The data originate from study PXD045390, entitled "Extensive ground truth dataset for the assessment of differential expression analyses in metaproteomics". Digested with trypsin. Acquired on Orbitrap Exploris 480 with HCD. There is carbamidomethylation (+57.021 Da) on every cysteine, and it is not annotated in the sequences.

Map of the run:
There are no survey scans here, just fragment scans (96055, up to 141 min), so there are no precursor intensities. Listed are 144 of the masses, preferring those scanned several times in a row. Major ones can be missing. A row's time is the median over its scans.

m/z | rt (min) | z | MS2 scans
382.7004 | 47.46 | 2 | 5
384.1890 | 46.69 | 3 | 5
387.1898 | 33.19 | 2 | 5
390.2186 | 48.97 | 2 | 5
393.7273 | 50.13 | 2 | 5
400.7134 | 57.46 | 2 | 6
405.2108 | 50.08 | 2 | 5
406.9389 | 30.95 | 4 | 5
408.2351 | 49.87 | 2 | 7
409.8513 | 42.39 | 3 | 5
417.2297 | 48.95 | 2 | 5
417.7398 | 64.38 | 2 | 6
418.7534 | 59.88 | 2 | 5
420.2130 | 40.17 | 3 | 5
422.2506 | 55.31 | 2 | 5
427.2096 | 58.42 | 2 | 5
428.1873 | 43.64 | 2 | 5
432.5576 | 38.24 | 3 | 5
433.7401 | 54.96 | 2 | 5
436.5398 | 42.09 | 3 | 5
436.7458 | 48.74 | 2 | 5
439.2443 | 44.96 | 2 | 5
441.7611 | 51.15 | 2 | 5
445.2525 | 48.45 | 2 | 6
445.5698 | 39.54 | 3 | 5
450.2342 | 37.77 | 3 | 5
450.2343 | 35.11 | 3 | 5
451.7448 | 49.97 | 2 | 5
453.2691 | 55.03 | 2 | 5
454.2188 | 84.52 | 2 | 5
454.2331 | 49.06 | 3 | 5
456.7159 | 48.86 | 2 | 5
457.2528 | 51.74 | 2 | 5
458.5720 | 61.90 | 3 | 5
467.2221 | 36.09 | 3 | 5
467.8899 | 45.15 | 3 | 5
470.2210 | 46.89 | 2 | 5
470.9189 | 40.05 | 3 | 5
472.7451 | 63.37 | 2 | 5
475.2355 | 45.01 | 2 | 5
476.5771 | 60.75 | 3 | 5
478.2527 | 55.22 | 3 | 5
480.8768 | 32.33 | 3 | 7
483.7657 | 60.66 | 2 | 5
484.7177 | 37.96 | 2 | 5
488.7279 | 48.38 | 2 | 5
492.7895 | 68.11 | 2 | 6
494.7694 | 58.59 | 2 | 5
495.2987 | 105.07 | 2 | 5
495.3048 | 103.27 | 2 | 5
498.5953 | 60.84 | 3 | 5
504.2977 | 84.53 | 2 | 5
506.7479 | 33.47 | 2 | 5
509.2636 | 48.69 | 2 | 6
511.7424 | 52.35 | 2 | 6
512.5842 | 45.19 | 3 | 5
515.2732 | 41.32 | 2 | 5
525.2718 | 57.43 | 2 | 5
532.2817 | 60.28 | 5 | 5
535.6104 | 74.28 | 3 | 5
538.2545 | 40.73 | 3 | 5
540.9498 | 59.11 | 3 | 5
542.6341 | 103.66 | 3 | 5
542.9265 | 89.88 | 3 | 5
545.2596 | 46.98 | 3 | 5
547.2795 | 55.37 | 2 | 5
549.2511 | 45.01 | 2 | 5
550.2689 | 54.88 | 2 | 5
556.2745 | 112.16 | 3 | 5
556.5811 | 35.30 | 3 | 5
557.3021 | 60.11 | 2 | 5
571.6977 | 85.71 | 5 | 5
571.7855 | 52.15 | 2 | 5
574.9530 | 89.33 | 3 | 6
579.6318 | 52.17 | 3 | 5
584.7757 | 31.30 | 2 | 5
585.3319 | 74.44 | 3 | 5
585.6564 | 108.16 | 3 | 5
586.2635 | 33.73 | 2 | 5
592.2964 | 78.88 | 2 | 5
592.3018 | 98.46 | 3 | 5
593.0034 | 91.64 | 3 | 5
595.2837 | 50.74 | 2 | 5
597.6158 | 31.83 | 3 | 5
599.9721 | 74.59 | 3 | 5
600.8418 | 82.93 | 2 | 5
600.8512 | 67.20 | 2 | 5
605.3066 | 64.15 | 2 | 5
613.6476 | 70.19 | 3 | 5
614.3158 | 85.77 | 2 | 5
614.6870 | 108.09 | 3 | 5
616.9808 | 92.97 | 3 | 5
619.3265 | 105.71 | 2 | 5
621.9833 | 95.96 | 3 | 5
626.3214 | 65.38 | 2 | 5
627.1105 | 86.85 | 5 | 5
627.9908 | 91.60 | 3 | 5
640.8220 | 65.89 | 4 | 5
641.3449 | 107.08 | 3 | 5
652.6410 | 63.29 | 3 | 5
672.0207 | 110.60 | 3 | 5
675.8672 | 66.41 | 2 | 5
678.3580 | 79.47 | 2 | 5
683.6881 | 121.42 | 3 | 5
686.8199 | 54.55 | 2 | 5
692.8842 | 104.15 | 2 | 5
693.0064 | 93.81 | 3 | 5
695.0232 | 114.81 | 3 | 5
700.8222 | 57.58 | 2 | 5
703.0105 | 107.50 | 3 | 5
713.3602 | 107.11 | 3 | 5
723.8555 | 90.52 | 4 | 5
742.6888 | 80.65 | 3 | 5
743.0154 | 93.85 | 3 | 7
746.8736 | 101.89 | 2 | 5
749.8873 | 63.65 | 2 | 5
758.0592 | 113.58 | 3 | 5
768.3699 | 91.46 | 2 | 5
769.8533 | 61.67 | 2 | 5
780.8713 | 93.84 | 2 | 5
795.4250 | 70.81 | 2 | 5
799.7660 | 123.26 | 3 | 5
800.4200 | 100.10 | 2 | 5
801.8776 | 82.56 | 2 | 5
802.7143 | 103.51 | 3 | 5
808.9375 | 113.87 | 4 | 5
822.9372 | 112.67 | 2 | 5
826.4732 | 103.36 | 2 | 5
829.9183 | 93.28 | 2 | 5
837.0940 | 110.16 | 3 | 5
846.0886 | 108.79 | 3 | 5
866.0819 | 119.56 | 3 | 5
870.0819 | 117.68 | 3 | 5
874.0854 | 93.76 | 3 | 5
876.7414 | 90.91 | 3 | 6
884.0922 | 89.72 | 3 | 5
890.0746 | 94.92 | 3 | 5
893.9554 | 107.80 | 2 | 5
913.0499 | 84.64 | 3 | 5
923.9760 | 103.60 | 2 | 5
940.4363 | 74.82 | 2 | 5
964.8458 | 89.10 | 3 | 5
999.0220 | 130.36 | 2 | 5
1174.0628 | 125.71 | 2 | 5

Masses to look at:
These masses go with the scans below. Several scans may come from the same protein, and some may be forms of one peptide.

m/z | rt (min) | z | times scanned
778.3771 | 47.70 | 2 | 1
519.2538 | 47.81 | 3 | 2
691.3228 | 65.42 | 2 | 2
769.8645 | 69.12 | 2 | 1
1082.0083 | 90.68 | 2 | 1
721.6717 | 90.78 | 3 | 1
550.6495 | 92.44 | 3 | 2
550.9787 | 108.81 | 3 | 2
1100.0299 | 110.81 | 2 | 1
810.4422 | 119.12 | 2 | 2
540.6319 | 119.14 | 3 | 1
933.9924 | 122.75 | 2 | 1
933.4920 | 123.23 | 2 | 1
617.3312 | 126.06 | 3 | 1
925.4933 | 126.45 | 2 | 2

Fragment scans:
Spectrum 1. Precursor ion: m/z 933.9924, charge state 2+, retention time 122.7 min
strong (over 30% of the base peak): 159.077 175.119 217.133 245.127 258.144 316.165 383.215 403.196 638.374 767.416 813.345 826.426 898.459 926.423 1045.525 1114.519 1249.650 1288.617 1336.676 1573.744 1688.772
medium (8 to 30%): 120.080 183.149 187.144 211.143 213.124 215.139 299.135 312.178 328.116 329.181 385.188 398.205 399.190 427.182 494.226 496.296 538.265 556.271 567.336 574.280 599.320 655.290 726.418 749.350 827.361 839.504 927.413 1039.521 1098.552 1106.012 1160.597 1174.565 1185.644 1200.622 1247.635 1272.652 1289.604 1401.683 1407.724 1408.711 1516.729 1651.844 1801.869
Interpretation: ITPFASPLLLGFDAM[Oxidation]EK at M+1
Estimated probability: 99%
Fragment assignments:
- 120.080: F immonium
- 187.144: a2
- 215.139: b2
- 258.144: y2-H2O
- 316.165: internal PFA
- 403.196: internal PFAS
- 494.226: y4
- 599.320: b6-H2O
- 749.350: y7-CH4SO
- 813.345: y7
- 826.426: y15++
- 926.423: y8
- 1039.521: y9
- 1185.644: y11-CH4SO
- 1249.650: y11
- 1336.676: y12
- 1407.724: y13
- 1651.844: y15

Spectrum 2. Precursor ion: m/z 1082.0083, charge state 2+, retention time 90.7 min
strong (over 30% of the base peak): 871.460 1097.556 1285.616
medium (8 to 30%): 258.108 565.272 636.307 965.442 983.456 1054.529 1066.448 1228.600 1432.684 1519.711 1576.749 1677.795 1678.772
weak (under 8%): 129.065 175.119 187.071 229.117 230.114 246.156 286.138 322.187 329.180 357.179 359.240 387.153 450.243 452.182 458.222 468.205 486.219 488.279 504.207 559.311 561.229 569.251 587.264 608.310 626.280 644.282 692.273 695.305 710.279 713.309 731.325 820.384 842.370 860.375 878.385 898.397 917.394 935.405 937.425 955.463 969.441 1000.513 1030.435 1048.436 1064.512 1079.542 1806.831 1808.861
Interpretation: AGEVETGSFGMPEPSQAEIAR
Estimated probability: 99%
Fragment assignments:
- 129.065: b2
- 175.119: y1
- 187.071: internal GE
- 229.117: internal EV
- 230.114: a3
- 246.156: y2
- 258.108: b3
- 286.138: internal GEV
- 329.180: a4
- 357.179: b4
- 359.240: y3
- 458.222: a5
- 468.205: b5-H2O
- 486.219: b5
- 488.279: y4
- 559.311: y5
- 569.251: b6-H2O
- 587.264: b6
- 626.280: b7-H2O
- 644.282: b7
- 713.309: b8-H2O
- 731.325: b8
- 860.375: b9-H2O
- 871.460: y8
- 878.385: b9
- 917.394: b10-H2O
- 935.405: b10
- 1000.513: y9
- 1048.436: b11-H2O
- 1066.448: b11
- 1079.542: y10-H2O
- 1097.556: y10
- 1228.600: y11
- 1285.616: y12
- 1432.684: y13
- 1519.711: y14
- 1576.749: y15
- 1677.795: y16
- 1806.831: y17

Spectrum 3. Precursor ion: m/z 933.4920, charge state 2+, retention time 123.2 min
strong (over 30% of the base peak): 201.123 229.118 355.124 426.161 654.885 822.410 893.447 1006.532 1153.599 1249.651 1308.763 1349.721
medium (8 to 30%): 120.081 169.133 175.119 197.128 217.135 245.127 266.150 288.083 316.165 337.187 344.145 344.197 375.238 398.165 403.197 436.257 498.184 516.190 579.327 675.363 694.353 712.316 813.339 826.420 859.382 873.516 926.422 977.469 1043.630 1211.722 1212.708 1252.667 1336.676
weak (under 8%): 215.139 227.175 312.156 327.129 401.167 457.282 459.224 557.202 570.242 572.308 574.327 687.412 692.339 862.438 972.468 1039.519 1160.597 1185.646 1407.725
Interpretation: ITPFASPLLLGFDAM[Oxidation]EK
Estimated probability: 90%
Fragment assignments:
- 120.081: F immonium
- 197.128: b2-H2O
- 215.139: b2
- 813.339: y7
- 826.420: y15++
- 926.422: y8
- 1039.519: y9
- 1185.646: y11-CH4SO
- 1249.651: y11
- 1336.676: y12
- 1407.725: y13
Another precursor seems to contribute: DLDGDPVFLAQDGFSLR (2+, m/z 932.95): y1 175.119, b2 229.118, b3 344.145, b4 401.167, b5 516.190, y5 579.327, y6 694.353, b7 712.316, y7 822.410, b8 859.382, y8 893.447, b9 972.468, y9 1006.532, y10 1153.599, y11 1252.667, y12 1349.721

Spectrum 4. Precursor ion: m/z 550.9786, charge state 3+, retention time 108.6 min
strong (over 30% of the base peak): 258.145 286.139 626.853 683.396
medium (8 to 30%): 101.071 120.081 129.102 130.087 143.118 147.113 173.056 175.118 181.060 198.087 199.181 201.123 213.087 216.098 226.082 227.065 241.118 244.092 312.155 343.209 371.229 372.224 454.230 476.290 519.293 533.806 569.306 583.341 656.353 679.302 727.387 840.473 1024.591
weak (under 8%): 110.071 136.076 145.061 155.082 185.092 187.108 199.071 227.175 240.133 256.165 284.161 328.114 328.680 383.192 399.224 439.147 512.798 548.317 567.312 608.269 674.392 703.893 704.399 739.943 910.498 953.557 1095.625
Interpretation: N[Deamidated]GLLSVDLIRPEPAR
Estimated probability: 98%
Fragment assignments:
- 145.061: a2
- 173.056: b2
- 175.118: y1
- 187.108: internal SV
- 199.181: internal LL-CO
- 201.123: internal LS
- 227.175: internal LL
- 258.145: a3
- 286.139: b3
- 343.209: y3
- 371.229: a4
- 399.224: b4
- 476.290: y8++
- 533.806: y9++
- 567.312: b6-H2O
- 569.306: y5
- 583.341: y10++
- 626.853: y11++
- 674.392: y12-H2O++
- 683.396: y12++
- 739.943: y13++

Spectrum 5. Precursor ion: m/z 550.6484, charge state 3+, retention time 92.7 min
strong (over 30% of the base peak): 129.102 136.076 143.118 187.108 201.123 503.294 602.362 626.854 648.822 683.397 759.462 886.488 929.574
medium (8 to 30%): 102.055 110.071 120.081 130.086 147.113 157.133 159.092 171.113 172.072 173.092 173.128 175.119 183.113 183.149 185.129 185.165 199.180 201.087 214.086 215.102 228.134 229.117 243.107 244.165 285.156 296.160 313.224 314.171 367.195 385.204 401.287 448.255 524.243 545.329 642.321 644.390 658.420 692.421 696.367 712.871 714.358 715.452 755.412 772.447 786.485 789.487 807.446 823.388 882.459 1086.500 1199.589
Compared with scan 4, the neutral mass is about 0.99 Da lighter. Shared peaks include that scan's y1, y11++ and y12++. Moved by the same mass: scan 4's b3 to 285.156.
Interpretation: NGLLSVDLIRPEPAR
Estimated probability: 90%
Fragment assignments:
- 102.055: E immonium
- 172.072: b2
- 175.119: y1
- 285.156: b3
- 626.854: y11++
- 683.397: y12++
Another precursor seems to contribute: DIKPLDAWEHPFGK (3+, m/z 551.62): y1 147.113, b2 229.117, y4 448.255, y6 714.358, y9 1086.500, y10 1199.589

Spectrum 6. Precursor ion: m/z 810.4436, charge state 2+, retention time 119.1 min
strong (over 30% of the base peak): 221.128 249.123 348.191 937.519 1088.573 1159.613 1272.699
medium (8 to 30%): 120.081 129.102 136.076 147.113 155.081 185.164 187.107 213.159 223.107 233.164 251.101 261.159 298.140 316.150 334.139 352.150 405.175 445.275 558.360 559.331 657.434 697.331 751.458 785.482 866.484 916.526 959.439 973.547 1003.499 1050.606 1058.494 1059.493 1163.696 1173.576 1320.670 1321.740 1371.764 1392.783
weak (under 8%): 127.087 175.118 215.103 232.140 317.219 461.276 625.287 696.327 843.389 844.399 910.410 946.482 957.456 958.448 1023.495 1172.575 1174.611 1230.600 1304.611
Interpretation: TFVLADGMQVLGAGLK
Estimated probability: 99%
Fragment assignments:
- 120.081: F immonium
- 129.102: y1-H2O
- 147.113: y1
- 185.164: internal VL-CO
- 213.159: internal VL
- 221.128: a2
- 249.123: b2
- 317.219: y3
- 348.191: b3
- 445.275: y5
- 461.276: b4
- 558.360: y6
- 657.434: y7
- 785.482: y8
- 916.526: y9
- 973.547: y10
- 1088.573: y11
- 1159.613: y12
- 1272.699: y13
- 1371.764: y14

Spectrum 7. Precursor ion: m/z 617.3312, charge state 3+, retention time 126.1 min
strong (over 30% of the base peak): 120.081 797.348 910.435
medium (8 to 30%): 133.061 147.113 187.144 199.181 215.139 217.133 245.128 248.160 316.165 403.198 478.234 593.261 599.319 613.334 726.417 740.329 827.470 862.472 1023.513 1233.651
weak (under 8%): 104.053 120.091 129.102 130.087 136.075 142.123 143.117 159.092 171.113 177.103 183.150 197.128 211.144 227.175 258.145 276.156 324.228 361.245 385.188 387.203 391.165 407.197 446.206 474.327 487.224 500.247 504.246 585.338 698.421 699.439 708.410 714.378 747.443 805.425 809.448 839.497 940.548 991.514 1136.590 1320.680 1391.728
Relative to scan 3, this peptide measures about 16.00 Da lighter. Shared peaks include scan 3's b2. Moved by the same mass: scan 3's y7 to 797.348, y8 to 910.435, y9 to 1023.513, y11 to 1233.651, y12 to 1320.680.
Interpretation: ITPFASPLLLGFDAMEK
Estimated probability: 99%
Fragment assignments:
- 104.053: M immonium
- 120.081: F immonium
- 129.102: y1-H2O
- 130.087: y1-NH3
- 143.117: internal LG-CO
- 147.113: y1
- 171.113: internal LG
- 183.150: internal PL-CO
- 187.144: a2
- 197.128: b2-H2O
- 199.181: internal LL-CO
- 211.144: internal PL
- 215.139: b2
- 217.133: internal PF-CO
- 227.175: internal LL
- 245.128: internal PF
- 258.145: y2-H2O
- 276.156: y2
- 316.165: internal PFA
- 324.228: internal PLL
- 391.165: internal GFDA
- 403.198: internal PFAS
- 407.197: y3
- 478.234: y4
- 500.247: internal PFASP
- 593.261: y5
- 599.319: b6-H2O
- 613.334: internal PFASPL
- 714.378: b7
- 740.329: y6
- 797.348: y7
- 809.448: b8-H2O
- 827.470: b8
- 910.435: y8
- 940.548: b9
- 1023.513: y9
- 1136.590: y10
- 1233.651: y11
- 1320.680: y12
- 1391.728: y13

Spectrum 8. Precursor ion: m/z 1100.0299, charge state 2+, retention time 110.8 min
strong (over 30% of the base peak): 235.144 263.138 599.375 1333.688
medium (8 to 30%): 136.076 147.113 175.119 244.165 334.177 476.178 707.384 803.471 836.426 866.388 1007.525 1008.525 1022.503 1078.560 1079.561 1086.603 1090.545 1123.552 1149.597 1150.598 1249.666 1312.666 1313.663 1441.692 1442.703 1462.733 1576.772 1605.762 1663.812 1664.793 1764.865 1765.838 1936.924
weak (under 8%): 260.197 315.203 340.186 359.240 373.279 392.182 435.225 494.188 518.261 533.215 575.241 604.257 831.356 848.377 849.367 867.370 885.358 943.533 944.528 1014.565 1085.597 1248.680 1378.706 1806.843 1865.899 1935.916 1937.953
Interpretation: YVATTSNEPLTWENSFALR
Estimated probability: 90%
Fragment assignments:
- 136.076: Y immonium
- 175.119: y1
- 235.144: a2
- 263.138: b2
- 334.177: b3
- 340.186: internal EPL
- 359.240: y3
- 435.225: b4
- 518.261: b5-H2O
- 707.384: y6
- 836.426: y7
- 848.377: b8-H2O
- 849.367: b8-NH3
- 866.388: b8
- 1022.503: y8
- 1123.552: y9
- 1333.688: y11
- 1462.733: y12
- 1576.772: y13
- 1663.812: y14
- 1764.865: y15
- 1865.899: y16
- 1936.924: y17
Another precursor seems to contribute: YVEGGSYEYAAGM[Oxidation]GFPELIK (2+, m/z 1099.01): y1 147.113, y2 260.197, y3 373.279, b3 392.182, y5 599.375, y7 803.471, b8 885.358, y9 1007.525, y10 1078.560, y11 1149.597, y12 1312.666

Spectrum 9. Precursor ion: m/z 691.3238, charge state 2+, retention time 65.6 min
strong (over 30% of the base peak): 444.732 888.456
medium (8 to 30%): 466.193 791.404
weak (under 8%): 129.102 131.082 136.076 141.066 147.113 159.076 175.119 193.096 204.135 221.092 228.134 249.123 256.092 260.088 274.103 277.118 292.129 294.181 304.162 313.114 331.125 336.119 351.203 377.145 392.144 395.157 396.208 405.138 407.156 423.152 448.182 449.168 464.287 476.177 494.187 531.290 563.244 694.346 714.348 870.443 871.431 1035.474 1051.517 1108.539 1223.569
Interpretation: ASDGYPPYNIER
Estimated probability: 99%
Fragment assignments:
- 131.082: a2
- 136.076: Y immonium
- 141.066: b2-H2O
- 159.076: b2
- 175.119: y1
- 193.096: internal GY-CO
- 221.092: internal GY
- 228.134: internal NI
- 256.092: b3-H2O
- 260.088: internal SDG
- 274.103: b3
- 304.162: y2
- 313.114: b4-H2O
- 331.125: b4
- 336.119: internal DGY
- 396.208: y6++
- 423.152: internal SDGY
- 444.732: y7++
- 466.193: a5
- 476.177: b5-H2O
- 494.187: b5
- 531.290: y4
- 694.346: y5
- 714.348: internal PPYNIE
- 791.404: y6
- 870.443: y7-H2O
- 871.431: y7-NH3
- 888.456: y7
- 1051.517: y8
- 1108.539: y9
- 1223.569: y10

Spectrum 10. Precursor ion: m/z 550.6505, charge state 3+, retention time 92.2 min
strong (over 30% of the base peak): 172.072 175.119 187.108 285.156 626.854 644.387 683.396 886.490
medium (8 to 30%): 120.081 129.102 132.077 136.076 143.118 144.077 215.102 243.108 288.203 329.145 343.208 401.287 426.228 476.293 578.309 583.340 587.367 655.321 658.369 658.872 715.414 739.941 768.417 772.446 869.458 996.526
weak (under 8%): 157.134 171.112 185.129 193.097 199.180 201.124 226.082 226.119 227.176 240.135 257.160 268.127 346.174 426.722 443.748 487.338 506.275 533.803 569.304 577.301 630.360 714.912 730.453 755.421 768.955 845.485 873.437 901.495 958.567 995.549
The same precursor as scan 5 and at about the same time. Recurring here: that scan's b2, b3, y1, y11++ and y12++.
Interpretation: NGLLSVDLIRPEPAR
Estimated probability: 99%
Fragment assignments:
- 144.077: a2
- 172.072: b2
- 175.119: y1
- 257.160: a3
- 268.127: b3-NH3
- 285.156: b3
- 343.208: y3
- 476.293: y8++
- 533.803: y9++
- 569.304: y5
- 583.340: y10++
- 626.854: y11++
- 683.396: y12++
- 739.941: y13++
Another precursor seems to contribute: DVNQGWLLR (2+, m/z 550.79): b2 215.102, y2 288.203, b3 329.145, y3 401.287, y4 587.367, y5 644.387, y6 772.446, y7 886.490

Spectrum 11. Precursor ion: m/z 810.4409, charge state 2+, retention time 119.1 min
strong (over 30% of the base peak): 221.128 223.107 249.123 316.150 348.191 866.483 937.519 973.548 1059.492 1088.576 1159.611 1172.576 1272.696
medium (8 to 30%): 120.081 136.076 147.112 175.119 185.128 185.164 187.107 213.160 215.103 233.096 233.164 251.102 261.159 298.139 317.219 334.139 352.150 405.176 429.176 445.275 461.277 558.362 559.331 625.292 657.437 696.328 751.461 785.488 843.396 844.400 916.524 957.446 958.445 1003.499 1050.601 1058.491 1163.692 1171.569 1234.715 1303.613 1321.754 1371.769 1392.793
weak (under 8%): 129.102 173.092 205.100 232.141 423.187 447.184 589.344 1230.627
Same precursor as scan 6 and at about the same time. Recurring here: that scan's y7, y8, y9, y10, y11, y12, y13 and y14.
Interpretation: TFVLADGMQVLGAGLK
Estimated probability: 99%
Fragment assignments:
- 120.081: F immonium
- 129.102: y1-H2O
- 147.112: y1
- 185.128: internal LA
- 185.164: internal VL-CO
- 213.160: internal VL
- 221.128: a2
- 249.123: b2
- 317.219: y3
- 348.191: b3
- 445.275: y5
- 461.277: b4
- 558.362: y6
- 657.437: y7
- 785.488: y8
- 916.524: y9
- 973.548: y10
- 1088.576: y11
- 1159.611: y12
- 1272.696: y13
- 1371.769: y14
Another precursor seems to contribute: DVTMLTNFASDTFR (2+, m/z 809.38): y1 175.119, b2 215.103, b3 316.150, y5 625.292, y6 696.328, y7 843.396, y8 957.446, y9 1058.491, y10 1171.569

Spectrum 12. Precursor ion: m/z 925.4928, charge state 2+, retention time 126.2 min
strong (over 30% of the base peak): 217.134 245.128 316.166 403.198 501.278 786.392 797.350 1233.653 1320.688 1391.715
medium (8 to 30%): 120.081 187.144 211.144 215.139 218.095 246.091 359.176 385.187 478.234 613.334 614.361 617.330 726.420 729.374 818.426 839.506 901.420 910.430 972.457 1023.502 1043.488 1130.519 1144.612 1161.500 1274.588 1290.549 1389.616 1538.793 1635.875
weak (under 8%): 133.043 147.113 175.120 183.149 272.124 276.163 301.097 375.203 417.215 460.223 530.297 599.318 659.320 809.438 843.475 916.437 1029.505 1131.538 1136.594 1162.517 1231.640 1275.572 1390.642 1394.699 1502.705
The same neutral mass as scan 7, at another charge and at about the same time. The peaks in common include scan 7's y1, y4, y7, y8, y10, y11, y12 and y13.
Interpretation: ITPFASPLLLGFDAMEK
Estimated probability: 99%
Fragment assignments:
- 120.081: F immonium
- 147.113: y1
- 187.144: a2
- 215.139: b2
- 316.166: internal PFA
- 403.198: internal PFAS
- 417.215: internal TPFA
- 460.223: y4-H2O
- 478.234: y4
- 530.297: b5
- 599.318: b6-H2O
- 613.334: internal PFASPL
- 617.330: b6
- 797.350: y7
- 818.426: y15++
- 910.430: y8
- 1136.594: y10
- 1233.653: y11
- 1320.688: y12
- 1391.715: y13
- 1538.793: y14
Another precursor seems to contribute: NMITGAAQMDGAILVCSAADGPMPQTR (3+, m/z 926.10): y1 175.120, b2 246.091, b3 359.176, y4 501.278, b7 659.320, y6 729.374, y7 786.392, y8 901.420, y9 972.457, y10 1043.488, y11 1130.519, b12 1161.500, b13 1274.588, y12 1290.549, y13 1389.616, y14 1502.705

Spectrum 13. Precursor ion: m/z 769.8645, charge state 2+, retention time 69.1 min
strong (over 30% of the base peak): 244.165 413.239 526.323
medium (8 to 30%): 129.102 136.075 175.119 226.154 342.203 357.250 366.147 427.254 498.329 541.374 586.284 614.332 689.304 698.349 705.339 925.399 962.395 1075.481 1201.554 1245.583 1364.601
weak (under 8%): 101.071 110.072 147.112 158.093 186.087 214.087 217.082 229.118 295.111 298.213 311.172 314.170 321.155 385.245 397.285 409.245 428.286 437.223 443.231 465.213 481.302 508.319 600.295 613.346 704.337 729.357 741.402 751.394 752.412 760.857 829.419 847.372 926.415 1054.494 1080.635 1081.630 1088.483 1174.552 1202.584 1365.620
Interpretation: [Gln->pyro-Glu]-QVEQGERDYLYR
Estimated probability: 99%
Fragment assignments:
- 101.071: Q immonium
- 136.075: Y immonium
- 158.093: y1-NH3
- 175.119: y1
- 321.155: y2-NH3
- 443.231: y6++
- 600.295: y9++
- 614.332: y4
- 705.339: y11-H2O++
- 729.357: y5
- 760.857: precursor-H2O++
- 925.399: b8
- 1054.494: y8-NH3
- 1088.483: b9
- 1201.554: b10
- 1364.601: b11

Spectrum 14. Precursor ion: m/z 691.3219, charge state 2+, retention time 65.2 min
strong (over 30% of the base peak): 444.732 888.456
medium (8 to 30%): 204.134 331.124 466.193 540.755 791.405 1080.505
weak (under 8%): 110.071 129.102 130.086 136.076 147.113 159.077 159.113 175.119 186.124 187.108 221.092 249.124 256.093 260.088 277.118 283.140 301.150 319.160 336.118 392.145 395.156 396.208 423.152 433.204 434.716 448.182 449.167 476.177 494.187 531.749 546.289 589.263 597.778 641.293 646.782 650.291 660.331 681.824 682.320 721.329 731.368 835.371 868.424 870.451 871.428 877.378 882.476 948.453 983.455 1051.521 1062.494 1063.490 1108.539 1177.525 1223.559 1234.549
The same precursor as scan 9 and at about the same time. The peaks in common include that scan's y1, y6, y6++, y7, y7++, y8, y9 and y10.
Interpretation: ASDGYPPYNIER
Estimated probability: 99%
Fragment assignments:
- 136.076: Y immonium
- 159.077: b2
- 175.119: y1
- 221.092: internal GY
- 256.093: b3-H2O
- 260.088: internal SDG
- 331.124: b4
- 336.118: internal DGY
- 396.208: y6++
- 423.152: internal SDGY
- 444.732: y7++
- 466.193: a5
- 476.177: b5-H2O
- 494.187: b5
- 682.320: precursor-H2O++
- 791.405: y6
- 870.451: y7-H2O
- 871.428: y7-NH3
- 888.456: y7
- 1051.521: y8
- 1108.539: y9
- 1223.559: y10

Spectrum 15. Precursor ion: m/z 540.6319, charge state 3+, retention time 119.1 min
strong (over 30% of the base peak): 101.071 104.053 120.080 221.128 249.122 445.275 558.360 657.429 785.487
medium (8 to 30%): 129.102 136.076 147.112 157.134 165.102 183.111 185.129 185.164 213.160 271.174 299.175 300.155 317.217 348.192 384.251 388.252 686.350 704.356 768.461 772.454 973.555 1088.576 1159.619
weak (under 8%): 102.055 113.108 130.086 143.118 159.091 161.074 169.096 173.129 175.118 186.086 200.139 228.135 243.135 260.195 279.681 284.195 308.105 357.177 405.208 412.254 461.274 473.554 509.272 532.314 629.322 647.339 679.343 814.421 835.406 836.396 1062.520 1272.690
The same neutral mass as scan 6, at another charge and at about the same time. Shared peaks include that scan's y5, y6, y7, y8, y10, y11, y12 and y13.
Interpretation: TFVLADGMQVLGAGLK
Estimated probability: 99%
Fragment assignments:
- 101.071: Q immonium
- 104.053: M immonium
- 120.080: F immonium
- 129.102: y1-H2O
- 130.086: y1-NH3
- 147.112: y1
- 157.134: internal LA-CO
- 185.129: internal LA
- 185.164: internal VL-CO
- 186.086: internal GAG
- 200.139: internal QV-CO
- 213.160: internal VL
- 221.128: a2
- 228.135: internal QV
- 249.122: b2
- 260.195: y2
- 271.174: y6-NH3++
- 279.681: y6++
- 284.195: internal VLA
- 300.155: internal LAD
- 317.217: y3
- 348.192: b3
- 357.177: internal LADG
- 388.252: y4
- 445.275: y5
- 461.274: b4
- 532.314: b5
- 558.360: y6
- 629.322: b6-H2O
- 647.339: b6
- 657.429: y7
- 686.350: b7-H2O
- 704.356: b7
- 768.461: y8-NH3
- 785.487: y8
- 835.406: b8
- 973.555: y10
- 1062.520: b10
- 1088.576: y11
- 1159.619: y12
- 1272.690: y13

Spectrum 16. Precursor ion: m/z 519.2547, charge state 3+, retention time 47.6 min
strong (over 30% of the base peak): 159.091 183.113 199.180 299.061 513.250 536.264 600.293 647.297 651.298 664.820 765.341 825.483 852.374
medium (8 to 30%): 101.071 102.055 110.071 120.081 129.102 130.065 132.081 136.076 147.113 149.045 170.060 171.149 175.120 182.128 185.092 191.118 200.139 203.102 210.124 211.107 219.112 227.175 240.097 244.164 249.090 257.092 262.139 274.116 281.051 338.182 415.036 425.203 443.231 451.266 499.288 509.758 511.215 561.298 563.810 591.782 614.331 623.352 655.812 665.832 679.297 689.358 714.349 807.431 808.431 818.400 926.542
Compared with scan 13, this peptide measures about 17.03 Da heavier. The peaks in common include scan 13's y1, y4, y6++ and y9++.
Interpretation: QVEQGERDYLYR
Estimated probability: 99%
Fragment assignments:
- 101.071: a1
- 102.055: E immonium
- 136.076: Y immonium
- 175.120: y1
- 200.139: a2
- 210.124: b2-H2O
- 211.107: b2-NH3
- 338.182: y2
- 443.231: y6++
- 451.266: y3
- 513.250: precursor-H2O+++
- 536.264: y8++
- 591.782: y9-NH3++
- 600.293: y9++
- 614.331: y4
- 655.812: y10-H2O++
- 664.820: y10++
- 714.349: y11++
Another precursor seems to contribute: WSNPEYDK (2+, m/z 519.73): y1 147.113, y2 262.139, y3 425.203, y5 651.298, y6 765.341, y7 852.374

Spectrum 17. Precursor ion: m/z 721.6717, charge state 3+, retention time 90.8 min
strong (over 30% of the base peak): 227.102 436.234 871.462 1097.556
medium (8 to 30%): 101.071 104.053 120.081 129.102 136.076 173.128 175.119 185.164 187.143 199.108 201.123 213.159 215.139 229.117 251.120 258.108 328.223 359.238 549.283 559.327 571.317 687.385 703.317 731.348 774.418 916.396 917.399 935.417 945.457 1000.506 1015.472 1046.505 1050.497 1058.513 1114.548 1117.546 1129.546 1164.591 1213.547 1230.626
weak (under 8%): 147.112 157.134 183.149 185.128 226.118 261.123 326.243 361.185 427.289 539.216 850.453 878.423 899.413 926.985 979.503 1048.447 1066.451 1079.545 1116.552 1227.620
Same neutral mass as scan 2, in a different charge state and at about the same time. Shared peaks include that scan's b3, b10, b11, y1, y3, y8, y9 and y10.
Interpretation: AGEVETGSFGMPEPSQAEIAR
Estimated probability: 99%
Fragment assignments:
- 101.071: a2
- 104.053: M immonium
- 120.081: F immonium
- 157.134: internal IA-CO
- 175.119: y1
- 185.128: internal IA
- 199.108: internal PE-CO
- 201.123: internal EV-CO
- 227.102: internal PE
- 229.117: internal EV
- 258.108: b3
- 359.238: y3
- 436.234: y8++
- 549.283: y10++
- 559.327: y5
- 687.385: y6
- 774.418: y7
- 871.462: y8
- 917.399: b10-H2O
- 935.417: b10
- 1000.506: y9
- 1048.447: b11-H2O
- 1066.451: b11
- 1079.545: y10-H2O
- 1097.556: y10

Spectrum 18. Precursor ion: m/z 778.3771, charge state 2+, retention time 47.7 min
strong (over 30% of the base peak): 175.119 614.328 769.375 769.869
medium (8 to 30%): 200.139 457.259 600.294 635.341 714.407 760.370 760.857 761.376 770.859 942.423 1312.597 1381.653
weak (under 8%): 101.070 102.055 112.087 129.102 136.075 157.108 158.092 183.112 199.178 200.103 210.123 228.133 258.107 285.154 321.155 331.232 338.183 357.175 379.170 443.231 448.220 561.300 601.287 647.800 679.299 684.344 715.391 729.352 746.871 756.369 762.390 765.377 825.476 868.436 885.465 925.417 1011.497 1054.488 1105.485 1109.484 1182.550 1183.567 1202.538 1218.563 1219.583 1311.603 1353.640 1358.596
The same neutral mass as scan 16, at another charge and at about the same time. Recurring here: that scan's y1, y2, y4, y6++ and y9++.
Interpretation: QVEQGERDYLYR
Estimated probability: 99%
Fragment assignments:
- 101.070: a1
- 102.055: E immonium
- 112.087: R-NH3 immonium
- 136.075: Y immonium
- 157.108: y1-H2O
- 158.092: y1-NH3
- 175.119: y1
- 200.139: a2
- 210.123: b2-H2O
- 228.133: b2
- 258.107: internal EQ
- 321.155: y2-NH3
- 338.183: y2
- 357.175: b3
- 443.231: y6++
- 600.294: y9++
- 614.328: y4
- 729.352: y5
- 769.375: precursor-H2O++
- 769.869: precursor-NH3++
- 868.436: y6-NH3
- 885.465: y6
- 942.423: b8
- 1054.488: y8-NH3
- 1105.485: b9
- 1182.550: y9-NH3
- 1218.563: b10
- 1311.603: y10-NH3
- 1312.597: y10-NH3 M+1
- 1353.640: a11
- 1381.653: b11

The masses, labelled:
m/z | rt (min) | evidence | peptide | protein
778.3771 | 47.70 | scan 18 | QVEQGERDYLYR | hspH
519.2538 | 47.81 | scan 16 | QVEQGERDYLYR | hspH
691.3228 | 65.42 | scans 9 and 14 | ASDGYPPYNIER | hspH
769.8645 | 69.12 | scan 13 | [Gln->pyro-Glu]-QVEQGERDYLYR | hspH
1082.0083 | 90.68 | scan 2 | AGEVETGSFGMPEPSQAEIAR | Riboflavin biosynthesis protein (Q1ME58)
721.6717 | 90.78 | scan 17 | AGEVETGSFGMPEPSQAEIAR | Riboflavin biosynthesis protein (Q1ME58)
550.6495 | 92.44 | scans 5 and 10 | NGLLSVDLIRPEPAR | hspH
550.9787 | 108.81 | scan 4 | N[Deamidated]GLLSVDLIRPEPAR | hspH
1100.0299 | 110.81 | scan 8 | YVATTSNEPLTWENSFALR | Riboflavin biosynthesis protein (Q1ME58)
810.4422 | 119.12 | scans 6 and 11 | TFVLADGMQVLGAGLK | hspH
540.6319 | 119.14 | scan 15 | TFVLADGMQVLGAGLK | hspH
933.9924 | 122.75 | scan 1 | ITPFASPLLLGFDAM[Oxidation]EK at M+1 | hspH
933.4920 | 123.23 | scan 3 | ITPFASPLLLGFDAM[Oxidation]EK | hspH
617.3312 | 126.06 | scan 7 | ITPFASPLLLGFDAMEK | hspH
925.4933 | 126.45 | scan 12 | ITPFASPLLLGFDAMEK | hspH

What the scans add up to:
- Scans 1, 3, 4, 5, 6, 7, 9, 10, 11, 12, 13, 14, 15, 16 and 18: 5 peptides of Small heat shock protein (hspH, Q1MMC7, Rhizobium johnstonii). These scans cover residues 4-20, 28-39, 79-90 and 100-130 of its 141 residues.
- Scans 2, 8 and 17: 2 peptides of Riboflavin biosynthesis protein (RL3280, Q1ME58, Rhizobium johnstonii). These scans cover residues 91-109 and 193-213 of its 221 residues.